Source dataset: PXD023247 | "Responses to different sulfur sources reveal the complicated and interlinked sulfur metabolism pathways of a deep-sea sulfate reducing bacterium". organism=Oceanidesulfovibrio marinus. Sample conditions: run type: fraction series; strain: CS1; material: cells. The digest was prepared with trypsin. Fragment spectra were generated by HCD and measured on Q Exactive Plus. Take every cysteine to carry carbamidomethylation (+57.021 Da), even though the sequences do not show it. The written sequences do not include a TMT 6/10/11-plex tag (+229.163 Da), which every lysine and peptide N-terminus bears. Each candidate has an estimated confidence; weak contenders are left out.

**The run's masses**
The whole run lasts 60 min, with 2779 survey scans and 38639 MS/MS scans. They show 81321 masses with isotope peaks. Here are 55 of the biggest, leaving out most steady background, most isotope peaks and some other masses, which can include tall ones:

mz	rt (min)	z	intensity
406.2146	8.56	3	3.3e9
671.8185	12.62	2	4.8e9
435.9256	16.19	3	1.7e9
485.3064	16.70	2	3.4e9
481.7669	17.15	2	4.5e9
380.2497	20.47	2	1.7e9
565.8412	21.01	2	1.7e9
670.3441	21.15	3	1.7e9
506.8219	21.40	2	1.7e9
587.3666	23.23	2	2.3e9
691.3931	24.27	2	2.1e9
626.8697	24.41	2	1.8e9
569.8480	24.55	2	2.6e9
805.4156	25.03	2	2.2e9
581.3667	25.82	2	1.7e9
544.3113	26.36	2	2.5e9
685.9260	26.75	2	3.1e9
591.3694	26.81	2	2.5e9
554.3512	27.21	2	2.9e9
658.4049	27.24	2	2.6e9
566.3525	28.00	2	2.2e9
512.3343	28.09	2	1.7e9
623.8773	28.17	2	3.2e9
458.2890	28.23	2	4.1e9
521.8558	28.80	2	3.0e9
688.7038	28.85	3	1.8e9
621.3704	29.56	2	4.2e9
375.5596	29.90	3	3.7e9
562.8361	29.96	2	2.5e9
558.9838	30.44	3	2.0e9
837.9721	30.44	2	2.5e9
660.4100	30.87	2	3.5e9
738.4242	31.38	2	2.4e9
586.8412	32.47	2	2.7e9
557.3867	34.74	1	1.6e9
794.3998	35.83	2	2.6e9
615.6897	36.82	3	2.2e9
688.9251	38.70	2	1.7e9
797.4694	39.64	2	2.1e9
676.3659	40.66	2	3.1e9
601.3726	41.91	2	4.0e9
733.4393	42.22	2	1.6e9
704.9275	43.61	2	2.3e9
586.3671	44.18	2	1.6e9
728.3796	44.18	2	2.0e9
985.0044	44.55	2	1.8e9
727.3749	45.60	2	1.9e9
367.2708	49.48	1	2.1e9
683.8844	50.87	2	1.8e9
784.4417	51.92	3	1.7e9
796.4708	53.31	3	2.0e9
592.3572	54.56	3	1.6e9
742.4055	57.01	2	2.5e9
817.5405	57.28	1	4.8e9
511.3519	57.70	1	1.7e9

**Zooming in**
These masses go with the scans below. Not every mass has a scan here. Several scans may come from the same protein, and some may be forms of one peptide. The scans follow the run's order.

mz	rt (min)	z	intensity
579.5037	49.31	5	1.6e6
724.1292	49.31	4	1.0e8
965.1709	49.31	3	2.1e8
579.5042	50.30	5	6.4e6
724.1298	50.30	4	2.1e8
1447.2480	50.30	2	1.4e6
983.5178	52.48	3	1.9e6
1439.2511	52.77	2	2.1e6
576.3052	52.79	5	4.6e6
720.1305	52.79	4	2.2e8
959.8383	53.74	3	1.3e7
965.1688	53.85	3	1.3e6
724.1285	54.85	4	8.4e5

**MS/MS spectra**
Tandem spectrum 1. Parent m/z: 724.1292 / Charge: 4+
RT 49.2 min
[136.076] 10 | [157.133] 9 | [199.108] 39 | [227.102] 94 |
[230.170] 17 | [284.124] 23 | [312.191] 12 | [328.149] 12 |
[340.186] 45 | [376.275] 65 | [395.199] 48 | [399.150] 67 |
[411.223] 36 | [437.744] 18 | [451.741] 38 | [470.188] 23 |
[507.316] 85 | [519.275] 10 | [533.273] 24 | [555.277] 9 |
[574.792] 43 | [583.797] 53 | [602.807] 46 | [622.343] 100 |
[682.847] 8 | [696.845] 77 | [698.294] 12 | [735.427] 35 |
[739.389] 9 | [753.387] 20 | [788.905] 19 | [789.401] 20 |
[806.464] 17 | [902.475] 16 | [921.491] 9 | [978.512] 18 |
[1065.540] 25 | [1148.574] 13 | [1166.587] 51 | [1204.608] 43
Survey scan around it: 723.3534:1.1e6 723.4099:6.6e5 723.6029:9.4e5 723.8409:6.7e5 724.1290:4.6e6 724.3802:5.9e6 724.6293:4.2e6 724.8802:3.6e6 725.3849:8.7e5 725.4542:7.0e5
Best hit: HFQM[Oxidation]IYTPEIALPEGDALDMK
Posterior probability: 0.98
Competing matches: -
Protein: DUF4198 domain-containing protein (DQK91_18590, A0A6P1ZCS2)
Peak assignments:
622.343	y(3)
227.102	internal PE
507.316	y(2)
696.845	b(9)^2
399.150	internal PEGD
376.275	y(1)
583.797	b(7)^2
1166.587	b(7)
395.199	b(4)^2
602.807	y(9)^2
340.186	internal PEI
574.792	b(7)-H2O^2
1204.608	y(9)
199.108	internal TP
451.741	b(5)^2
411.223	internal PEIA
735.427	y(4)
1065.540	b(6)
533.273	b(6)^2
470.188	internal PEGDA
284.124	internal PEG
789.401	b(11)^2 iso1
753.387	b(10)^2
788.905	b(11)^2
978.512	y(7)
806.464	y(5)
230.170	whole tag
902.475	b(5)
1148.574	b(7)-H2O
328.149	internal TPE
136.076	Y immonium
921.491	y(6)

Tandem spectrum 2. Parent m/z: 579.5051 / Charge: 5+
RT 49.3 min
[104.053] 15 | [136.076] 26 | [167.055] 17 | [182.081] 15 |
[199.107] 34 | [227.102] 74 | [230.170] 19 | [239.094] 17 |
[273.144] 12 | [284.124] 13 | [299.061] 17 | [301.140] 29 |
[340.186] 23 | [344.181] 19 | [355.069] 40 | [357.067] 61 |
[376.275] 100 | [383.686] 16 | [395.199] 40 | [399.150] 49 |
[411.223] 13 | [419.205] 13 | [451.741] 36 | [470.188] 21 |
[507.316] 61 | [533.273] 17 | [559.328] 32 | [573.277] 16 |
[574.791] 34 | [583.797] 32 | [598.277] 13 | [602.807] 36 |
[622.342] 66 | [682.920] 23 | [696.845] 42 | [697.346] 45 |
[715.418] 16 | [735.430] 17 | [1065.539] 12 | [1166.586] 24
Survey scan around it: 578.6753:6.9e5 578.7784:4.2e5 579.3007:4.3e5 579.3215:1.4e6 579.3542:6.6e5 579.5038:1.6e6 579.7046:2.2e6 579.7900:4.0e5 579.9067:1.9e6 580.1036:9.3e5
The same neutral mass as scan 1, in a different charge state and at about the same time. The peaks in common include scan 1's b(7), b(7)^2, b(9)^2, y(1), y(2), y(3), y(4) and y(9)^2.
Best hit: HFQM[Oxidation]IYTPEIALPEGDALDMK
Posterior probability: 0.99
Competing matches: -
Protein: DUF4198 domain-containing protein (DQK91_18590, A0A6P1ZCS2)
Peak assignments:
376.275	y(1)
227.102	internal PE
622.342	y(3)
507.316	y(2)
399.150	internal PEGD
697.346	b(9)^2 iso1
696.845	b(9)^2
395.199	b(4)^2
602.807	y(9)^2
451.741	b(5)^2
199.107	internal TP
574.791	b(7)-H2O^2
583.797	b(7)^2
136.076	Y immonium
1166.586	b(7)
340.186	internal PEI
470.188	internal PEGDA
230.170	whole tag
735.430	y(4)
533.273	b(6)^2
104.053	M immonium
411.223	internal PEIA
284.124	internal PEG
1065.539	b(6)

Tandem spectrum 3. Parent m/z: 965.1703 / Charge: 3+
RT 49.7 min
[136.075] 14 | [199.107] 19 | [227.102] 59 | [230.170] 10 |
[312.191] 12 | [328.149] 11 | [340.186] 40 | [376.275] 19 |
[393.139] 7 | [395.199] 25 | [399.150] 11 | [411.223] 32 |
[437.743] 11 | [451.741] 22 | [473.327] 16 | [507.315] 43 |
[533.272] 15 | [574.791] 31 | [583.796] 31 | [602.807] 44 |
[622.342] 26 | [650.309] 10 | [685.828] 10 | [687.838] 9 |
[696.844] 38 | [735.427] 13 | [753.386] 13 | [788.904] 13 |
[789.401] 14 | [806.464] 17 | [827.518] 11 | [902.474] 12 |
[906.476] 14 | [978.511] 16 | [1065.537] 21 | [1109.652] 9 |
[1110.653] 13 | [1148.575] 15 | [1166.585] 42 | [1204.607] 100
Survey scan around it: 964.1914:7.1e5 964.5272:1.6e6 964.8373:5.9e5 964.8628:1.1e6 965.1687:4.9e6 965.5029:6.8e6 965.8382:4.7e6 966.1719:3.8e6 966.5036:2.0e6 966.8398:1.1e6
Same neutral mass as scan 2, in a different charge state and at about the same time. Recurring here: scan 2's b(7), b(7)^2, b(9)^2, y(1), y(2), y(3), y(4) and y(9)^2.
Best hit: HFQM[Oxidation]IYTPEIALPEGDALDMK
Posterior probability: 0.98
Competing matches: -
Protein: DUF4198 domain-containing protein (DQK91_18590, A0A6P1ZCS2)
Peak assignments:
1204.607	y(9)
227.102	internal PE
602.807	y(9)^2
507.315	y(2)
1166.585	b(7)
340.186	internal PEI
696.844	b(9)^2
411.223	internal PEIA
583.796	b(7)^2
574.791	b(7)-H2O^2
622.342	y(3)
395.199	b(4)^2
451.741	b(5)^2
1065.537	b(6)
199.107	internal TP
376.275	y(1)
806.464	y(5)
978.511	y(7)
1148.575	b(7)-H2O
533.272	b(6)^2
906.476	y(15)-NH3^2
136.075	Y immonium
789.401	b(11)^2 iso1
753.386	b(10)^2
735.427	y(4)
788.904	b(11)^2
902.474	b(5)
399.150	internal PEGD
328.149	internal TPE
230.170	whole tag
687.838	b(9)-H2O^2

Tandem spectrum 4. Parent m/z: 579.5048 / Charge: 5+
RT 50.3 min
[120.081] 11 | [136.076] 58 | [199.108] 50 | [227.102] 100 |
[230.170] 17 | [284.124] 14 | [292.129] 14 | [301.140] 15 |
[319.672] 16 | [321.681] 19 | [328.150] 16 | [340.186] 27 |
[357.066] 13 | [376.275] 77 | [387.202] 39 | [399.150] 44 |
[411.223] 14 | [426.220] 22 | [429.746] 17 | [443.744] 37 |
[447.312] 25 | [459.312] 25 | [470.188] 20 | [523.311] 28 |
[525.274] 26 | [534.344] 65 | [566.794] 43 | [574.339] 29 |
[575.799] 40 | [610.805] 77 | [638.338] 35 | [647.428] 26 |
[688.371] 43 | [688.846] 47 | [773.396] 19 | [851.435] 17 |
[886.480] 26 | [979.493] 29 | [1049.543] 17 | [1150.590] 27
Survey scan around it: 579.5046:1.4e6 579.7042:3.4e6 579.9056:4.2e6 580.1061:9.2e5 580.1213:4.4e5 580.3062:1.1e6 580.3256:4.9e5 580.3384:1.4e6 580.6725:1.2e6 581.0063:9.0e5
Best hit: HFQMIYTPEIALPEGDALDM[Oxidation]K
Posterior probability: 0.99
Competing matches: -
Protein: DUF4198 domain-containing protein (DQK91_18590, A0A6P1ZCS2)
Peak assignments:
227.102	internal PE
376.275	y(1)
610.805	y(9)^2
136.076	Y immonium
199.108	internal TP
688.846	b(9)^2
399.150	internal PEGD
566.794	b(7)-H2O^2
575.799	b(7)^2
387.202	b(4)^2
443.744	b(5)^2
638.338	y(3)
574.339	y(3)-CH4SO
523.311	y(2)
1150.590	b(7)
340.186	internal PEI
525.274	b(6)^2
886.480	b(5)
459.312	y(2)-CH4SO
470.188	internal PEGDA
321.681	b(3)^2
773.396	b(4)
230.170	whole tag
1049.543	b(6)
319.672	y(3)^2
328.150	internal TPE
411.223	internal PEIA
284.124	internal PEG
120.081	F immonium

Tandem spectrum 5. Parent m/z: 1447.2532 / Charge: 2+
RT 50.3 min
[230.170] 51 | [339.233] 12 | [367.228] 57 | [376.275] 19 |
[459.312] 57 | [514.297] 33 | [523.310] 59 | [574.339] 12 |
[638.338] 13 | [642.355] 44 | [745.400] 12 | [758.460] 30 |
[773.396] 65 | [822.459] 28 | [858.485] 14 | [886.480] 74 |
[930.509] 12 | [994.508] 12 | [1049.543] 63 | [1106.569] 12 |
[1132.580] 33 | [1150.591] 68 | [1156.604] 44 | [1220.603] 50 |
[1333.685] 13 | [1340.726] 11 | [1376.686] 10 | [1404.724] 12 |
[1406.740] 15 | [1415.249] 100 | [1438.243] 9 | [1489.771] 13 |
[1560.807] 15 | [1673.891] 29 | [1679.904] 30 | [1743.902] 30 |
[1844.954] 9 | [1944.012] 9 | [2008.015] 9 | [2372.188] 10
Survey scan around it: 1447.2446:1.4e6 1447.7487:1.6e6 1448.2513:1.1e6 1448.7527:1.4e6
Same neutral mass as scan 4, in a different charge state and at about the same time. Shared peaks include scan 4's b(4), b(5), b(6), b(7), y(1), y(2) and y(3).
Best hit: HFQMIYTPEIALPEGDALDM[Oxidation]K
Posterior probability: 0.99
Competing matches: -
Protein: DUF4198 domain-containing protein (DQK91_18590, A0A6P1ZCS2)
Peak assignments:
1415.249	prec-CH4SO^2
886.480	b(5)
1150.591	b(7)
773.396	b(4)
1049.543	b(6)
523.310	y(2)
367.228	b(1)
459.312	y(2)-CH4SO
230.170	whole tag
1220.603	y(9)
642.355	b(3)
1156.604	y(9)-CH4SO
1132.580	b(7)-H2O
514.297	b(2)
1743.902	y(14)
758.460	y(5)-CH4SO
1679.904	y(14)-CH4SO
1673.891	b(12)
822.459	y(5)
376.275	y(1)
1560.807	b(11)
858.485	a(5)
1489.771	b(10)
638.338	y(3)
1333.685	y(10)
1404.724	y(11)
994.508	y(7)
745.400	a(4)
574.339	y(3)-CH4SO
339.233	a(1)
930.509	y(7)-CH4SO
1340.726	y(11)-CH4SO
1376.686	b(9)
1438.243	prec-H2O^2
1944.012	y(16)-CH4SO
2008.015	y(16)
1844.954	y(15)

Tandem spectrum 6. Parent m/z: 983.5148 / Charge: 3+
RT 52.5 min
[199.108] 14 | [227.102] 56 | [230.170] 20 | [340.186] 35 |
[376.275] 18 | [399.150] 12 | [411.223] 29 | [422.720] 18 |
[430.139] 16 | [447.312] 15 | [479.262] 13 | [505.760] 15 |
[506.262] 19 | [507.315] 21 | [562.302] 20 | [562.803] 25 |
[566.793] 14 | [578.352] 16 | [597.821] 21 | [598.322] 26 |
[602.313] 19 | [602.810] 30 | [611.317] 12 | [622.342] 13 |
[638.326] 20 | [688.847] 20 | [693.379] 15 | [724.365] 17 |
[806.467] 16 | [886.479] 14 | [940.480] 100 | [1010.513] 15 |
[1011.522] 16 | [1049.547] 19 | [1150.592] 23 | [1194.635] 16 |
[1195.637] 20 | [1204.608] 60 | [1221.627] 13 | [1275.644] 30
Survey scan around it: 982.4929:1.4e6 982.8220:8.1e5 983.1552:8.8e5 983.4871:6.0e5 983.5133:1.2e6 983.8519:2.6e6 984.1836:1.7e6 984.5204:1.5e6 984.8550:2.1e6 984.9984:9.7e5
Relative to scan 2, this peptide measures about 55.03 Da heavier. The peaks in common include that scan's y(1), y(2), y(3) and y(9)^2. Shifted by that mass, divided by the ion's charge: scan 2's b(4)^2 to 422.720 (b(5)^2 here), b(5)^2 to 479.262 (b(6)^2 here), b(7) to 1221.627 (b(8) here), b(7)^2 to 611.317 (b(8)^2 here), b(9)^2 to 724.365 (b(10)^2 here).
Best hit: AHFQMIYTPEIALPEGDALDMK
Posterior probability: 0.90
Competing matches: -
Protein: DUF4198 domain-containing protein (DQK91_18590, A0A6P1ZCS2)
Peak assignments:
1204.608	y(9)
340.186	internal PEI
602.810	y(9)^2
411.223	internal PEIA
507.315	y(2)
230.170	whole tag
602.313	b(8)-H2O^2
376.275	y(1)
422.720	b(5)^2
724.365	b(10)^2
806.467	y(5)
1221.627	b(8)
479.262	b(6)^2
622.342	y(3)
611.317	b(8)^2
399.150	internal PEGD

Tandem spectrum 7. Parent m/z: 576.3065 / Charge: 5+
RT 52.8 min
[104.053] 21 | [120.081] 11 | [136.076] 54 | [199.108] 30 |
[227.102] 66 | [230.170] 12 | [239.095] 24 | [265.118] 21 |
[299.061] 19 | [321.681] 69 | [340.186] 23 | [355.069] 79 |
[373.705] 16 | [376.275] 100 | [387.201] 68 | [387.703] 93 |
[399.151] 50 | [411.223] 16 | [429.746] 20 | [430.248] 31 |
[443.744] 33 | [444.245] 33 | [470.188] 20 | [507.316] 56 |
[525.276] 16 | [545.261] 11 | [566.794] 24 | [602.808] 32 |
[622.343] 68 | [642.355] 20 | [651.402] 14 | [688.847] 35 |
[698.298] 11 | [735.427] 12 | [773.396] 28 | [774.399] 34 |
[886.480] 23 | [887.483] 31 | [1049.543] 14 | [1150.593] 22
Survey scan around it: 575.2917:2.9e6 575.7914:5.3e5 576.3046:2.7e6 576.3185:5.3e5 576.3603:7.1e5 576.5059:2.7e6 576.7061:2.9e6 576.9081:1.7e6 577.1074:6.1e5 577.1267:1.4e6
Against scan 4, the neutral mass is about 15.99 Da lighter. The peaks in common include that scan's b(4)^2, b(5), b(5)^2, b(6), b(6)^2, b(7), b(9)^2 and y(1). Shifted by that mass, divided by the ion's charge: that scan's y(2) to 507.316, y(3) to 622.343, y(9)^2 to 602.808.
Best hit: HFQMIYTPEIALPEGDALDMK
Posterior probability: 0.99
Competing matches: -
Protein: DUF4198 domain-containing protein (DQK91_18590, A0A6P1ZCS2)
Peak assignments:
376.275	y(1)
321.681	b(3)^2
387.201	b(4)^2
622.343	y(3)
227.102	internal PE
507.316	y(2)
136.076	Y immonium
399.151	internal PEGD
688.847	b(9)^2
444.245	b(5)^2 iso1
443.744	b(5)^2
602.808	y(9)^2
199.108	internal TP
773.396	b(4)
566.794	b(7)-H2O^2
886.480	b(5)
340.186	internal PEI
1150.593	b(7)
104.053	M immonium
265.118	internal YT
642.355	b(3)
470.188	internal PEGDA
525.276	b(6)^2
411.223	internal PEIA
1049.543	b(6)
230.170	whole tag
735.427	y(4)
120.081	F immonium

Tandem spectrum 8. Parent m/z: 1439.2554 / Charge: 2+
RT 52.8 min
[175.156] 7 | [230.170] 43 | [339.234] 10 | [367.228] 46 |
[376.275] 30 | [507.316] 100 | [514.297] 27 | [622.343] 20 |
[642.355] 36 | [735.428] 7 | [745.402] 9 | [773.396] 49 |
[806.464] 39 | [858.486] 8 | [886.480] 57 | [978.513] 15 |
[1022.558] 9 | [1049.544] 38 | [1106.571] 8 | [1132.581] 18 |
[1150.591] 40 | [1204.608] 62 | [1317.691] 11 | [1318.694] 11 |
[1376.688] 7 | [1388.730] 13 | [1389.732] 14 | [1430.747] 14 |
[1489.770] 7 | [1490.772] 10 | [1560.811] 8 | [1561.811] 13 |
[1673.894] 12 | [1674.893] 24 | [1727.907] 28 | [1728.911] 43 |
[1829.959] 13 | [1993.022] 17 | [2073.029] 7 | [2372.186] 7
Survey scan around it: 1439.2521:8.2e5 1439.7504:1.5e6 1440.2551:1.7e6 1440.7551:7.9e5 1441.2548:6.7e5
The same neutral mass as scan 7, at another charge and at about the same time. Recurring here: scan 7's b(4), b(5), b(6), b(7), y(1), y(2), y(3) and y(4).
Best hit: HFQMIYTPEIALPEGDALDMK
Posterior probability: 0.99
Competing matches: -
Protein: DUF4198 domain-containing protein (DQK91_18590, A0A6P1ZCS2)
Peak assignments:
507.316	y(2)
1204.608	y(9)
886.480	b(5)
773.396	b(4)
367.228	b(1)
230.170	whole tag
1728.911	y(14) iso1
1150.591	b(7)
806.464	y(5)
1049.544	b(6)
642.355	b(3)
376.275	y(1)
1727.907	y(14)
514.297	b(2)
1674.893	b(12) iso1
622.343	y(3)
1132.581	b(7)-H2O
978.513	y(7)
1430.747	prec-NH3^2
1389.732	y(11) iso1
1561.811	b(11) iso1
1388.730	y(11)
1673.894	b(12)
1318.694	y(10) iso1
1317.691	y(10)
1490.772	b(10) iso1
339.234	a(1)
745.402	a(4)
1560.811	b(11)
858.486	a(5)
1376.688	b(9)
735.428	y(4)
1489.770	b(10)

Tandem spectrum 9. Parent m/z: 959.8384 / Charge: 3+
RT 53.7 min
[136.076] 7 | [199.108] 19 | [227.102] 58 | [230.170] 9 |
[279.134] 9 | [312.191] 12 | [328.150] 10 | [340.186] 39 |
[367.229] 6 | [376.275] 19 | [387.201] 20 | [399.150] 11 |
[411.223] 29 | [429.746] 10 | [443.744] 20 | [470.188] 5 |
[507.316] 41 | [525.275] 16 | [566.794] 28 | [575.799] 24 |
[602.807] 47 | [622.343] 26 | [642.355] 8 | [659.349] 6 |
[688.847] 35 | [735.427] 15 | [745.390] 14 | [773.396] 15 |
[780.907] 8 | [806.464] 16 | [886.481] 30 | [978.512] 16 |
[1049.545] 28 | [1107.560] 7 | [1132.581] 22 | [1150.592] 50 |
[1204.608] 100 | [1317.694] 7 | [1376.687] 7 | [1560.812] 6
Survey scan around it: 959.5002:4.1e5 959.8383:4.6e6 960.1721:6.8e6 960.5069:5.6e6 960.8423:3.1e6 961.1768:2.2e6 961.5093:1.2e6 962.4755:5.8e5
Same neutral mass as scan 7, at another charge. Recurring here: that scan's b(6)^2, b(7), b(9)^2, y(1), y(2), y(3), y(4) and y(9)^2.
Best hit: HFQMIYTPEIALPEGDALDMK
Posterior probability: 0.99
Competing matches: -
Protein: DUF4198 domain-containing protein (DQK91_18590, A0A6P1ZCS2)
Peak assignments:
1204.608	y(9)
227.102	internal PE
1150.592	b(7)
602.807	y(9)^2
507.316	y(2)
340.186	internal PEI
688.847	b(9)^2
886.481	b(5)
411.223	internal PEIA
1049.545	b(6)
566.794	b(7)-H2O^2
622.343	y(3)
575.799	b(7)^2
1132.581	b(7)-H2O
387.201	b(4)^2
443.744	b(5)^2
376.275	y(1)
199.108	internal TP
525.275	b(6)^2
978.512	y(7)
806.464	y(5)
773.396	b(4)
735.427	y(4)
745.390	b(10)^2
399.150	internal PEGD
328.150	internal TPE
230.170	whole tag
780.907	b(11)^2
642.355	b(3)
1317.694	y(10)
136.076	Y immonium
1376.687	b(9)
1107.560	y(8)
1560.812	b(11)
659.349	y(10)^2
367.229	b(1)
470.188	internal PEGDA

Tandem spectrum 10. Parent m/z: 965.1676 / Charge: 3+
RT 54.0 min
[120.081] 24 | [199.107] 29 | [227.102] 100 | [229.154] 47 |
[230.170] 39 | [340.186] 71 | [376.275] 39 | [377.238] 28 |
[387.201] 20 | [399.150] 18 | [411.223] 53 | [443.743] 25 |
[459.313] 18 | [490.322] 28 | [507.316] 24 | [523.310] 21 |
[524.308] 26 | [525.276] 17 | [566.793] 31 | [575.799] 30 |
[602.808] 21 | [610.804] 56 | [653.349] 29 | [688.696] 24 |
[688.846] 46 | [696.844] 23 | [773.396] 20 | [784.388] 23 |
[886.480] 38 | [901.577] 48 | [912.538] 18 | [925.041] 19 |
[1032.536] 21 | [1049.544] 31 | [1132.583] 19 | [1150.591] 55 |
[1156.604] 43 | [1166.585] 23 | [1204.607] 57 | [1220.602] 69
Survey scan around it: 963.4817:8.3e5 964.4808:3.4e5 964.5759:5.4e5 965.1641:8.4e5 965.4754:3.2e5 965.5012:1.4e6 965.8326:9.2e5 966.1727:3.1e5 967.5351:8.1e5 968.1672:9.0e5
Same neutral mass as scan 4, in a different charge state, but 4 min later. The peaks in common include scan 4's b(6), b(6)^2, b(7), b(7)^2, b(9)^2, y(1), y(2) and y(9)^2.
Best hit: HFQMIYTPEIALPEGDALDM[Oxidation]K
Posterior probability: 0.90
Competing matches: -
Protein: DUF4198 domain-containing protein (DQK91_18590, A0A6P1ZCS2)
Peak assignments:
227.102	internal PE
340.186	internal PEI
1220.602	y(9)
610.804	y(9)^2
1150.591	b(7)
411.223	internal PEIA
688.846	b(9)^2
1156.604	y(9)-CH4SO
376.275	y(1)
230.170	whole tag
886.480	b(5)
1049.544	b(6)
566.793	b(7)-H2O^2
575.799	b(7)^2
199.107	internal TP
524.308	internal PEIAL
443.743	b(5)^2
120.081	F immonium
523.310	y(2)
387.201	b(4)^2
773.396	b(4)
1132.583	b(7)-H2O
399.150	internal PEGD
459.313	y(2)-CH4SO
525.276	b(6)^2

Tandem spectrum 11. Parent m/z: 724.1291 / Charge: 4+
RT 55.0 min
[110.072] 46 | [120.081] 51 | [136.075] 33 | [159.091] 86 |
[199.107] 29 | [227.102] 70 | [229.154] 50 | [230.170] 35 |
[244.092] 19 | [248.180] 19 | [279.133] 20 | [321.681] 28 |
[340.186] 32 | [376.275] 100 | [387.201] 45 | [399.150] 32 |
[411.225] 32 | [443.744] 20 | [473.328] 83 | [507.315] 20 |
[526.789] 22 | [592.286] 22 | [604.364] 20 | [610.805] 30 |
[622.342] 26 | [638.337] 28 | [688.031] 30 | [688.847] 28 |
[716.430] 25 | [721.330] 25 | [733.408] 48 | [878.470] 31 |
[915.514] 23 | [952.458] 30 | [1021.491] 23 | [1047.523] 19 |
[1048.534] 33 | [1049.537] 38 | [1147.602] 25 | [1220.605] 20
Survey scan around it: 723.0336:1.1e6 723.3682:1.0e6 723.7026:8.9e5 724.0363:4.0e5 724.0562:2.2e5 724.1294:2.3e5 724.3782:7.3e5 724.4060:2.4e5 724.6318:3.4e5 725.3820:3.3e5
The same neutral mass as scan 4, in a different charge state, but 5 min later. Recurring here: scan 4's b(3)^2, b(4)^2, b(5)^2, b(6), b(9)^2, y(1), y(3) and y(9)^2.
Best hit: HFQMIYTPEIALPEGDALDM[Oxidation]K
Posterior probability: 0.60
Competing matches: HFQMIYTPEIALP[Oxidation]EGDALDMK 0.30
Positional isomers that this scan does not fully resolve.
Protein: DUF4198 domain-containing protein (DQK91_18590, A0A6P1ZCS2)
Peak assignments (top candidate):
376.275	y(1)
120.081	F immonium
733.408	y(4)-H2O
110.072	H immonium
387.201	b(4)^2
1049.537	b(6)
230.170	whole tag
136.075	Y immonium
340.186	internal PEI
399.150	internal PEGD
411.225	internal PEIA
610.805	y(9)^2
638.337	y(3)
688.847	b(9)^2
321.681	b(3)^2
1220.605	y(9)
443.744	b(5)^2
244.092	internal GDA

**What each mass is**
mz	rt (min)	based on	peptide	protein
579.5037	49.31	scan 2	HFQM[Oxidation]IYTPEIALPEGDALDMK	DUF4198 domain-containing protein (A0A6P1ZCS2)
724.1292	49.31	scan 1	HFQM[Oxidation]IYTPEIALPEGDALDMK	DUF4198 domain-containing protein (A0A6P1ZCS2)
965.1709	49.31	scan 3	HFQM[Oxidation]IYTPEIALPEGDALDMK	DUF4198 domain-containing protein (A0A6P1ZCS2)
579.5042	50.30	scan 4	HFQMIYTPEIALPEGDALDM[Oxidation]K	DUF4198 domain-containing protein (A0A6P1ZCS2)
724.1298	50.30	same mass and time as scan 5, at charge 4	HFQMIYTPEIALPEGDALDM[Oxidation]K	DUF4198 domain-containing protein (A0A6P1ZCS2)
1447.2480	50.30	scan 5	HFQMIYTPEIALPEGDALDM[Oxidation]K	DUF4198 domain-containing protein (A0A6P1ZCS2)
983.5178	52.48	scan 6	AHFQMIYTPEIALPEGDALDMK	DUF4198 domain-containing protein (A0A6P1ZCS2)
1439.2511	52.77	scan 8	HFQMIYTPEIALPEGDALDMK	DUF4198 domain-containing protein (A0A6P1ZCS2)
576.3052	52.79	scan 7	HFQMIYTPEIALPEGDALDMK	DUF4198 domain-containing protein (A0A6P1ZCS2)
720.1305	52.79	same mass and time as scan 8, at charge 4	HFQMIYTPEIALPEGDALDMK	DUF4198 domain-containing protein (A0A6P1ZCS2)
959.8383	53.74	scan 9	HFQMIYTPEIALPEGDALDMK	DUF4198 domain-containing protein (A0A6P1ZCS2)
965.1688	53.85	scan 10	HFQMIYTPEIALPEGDALDM[Oxidation]K	DUF4198 domain-containing protein (A0A6P1ZCS2)
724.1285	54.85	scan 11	HFQMIYTPEIALPEGDALDM[Oxidation]K (site uncertain)	DUF4198 domain-containing protein (A0A6P1ZCS2)

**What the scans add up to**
- Scans 1, 2, 3, 4, 5, 6, 7, 8, 9, 10 and 11: 2 peptides of DUF4198 domain-containing protein (DQK91_18590, A0A6P1ZCS2). These scans cover residues 20-41 of its 273 residues.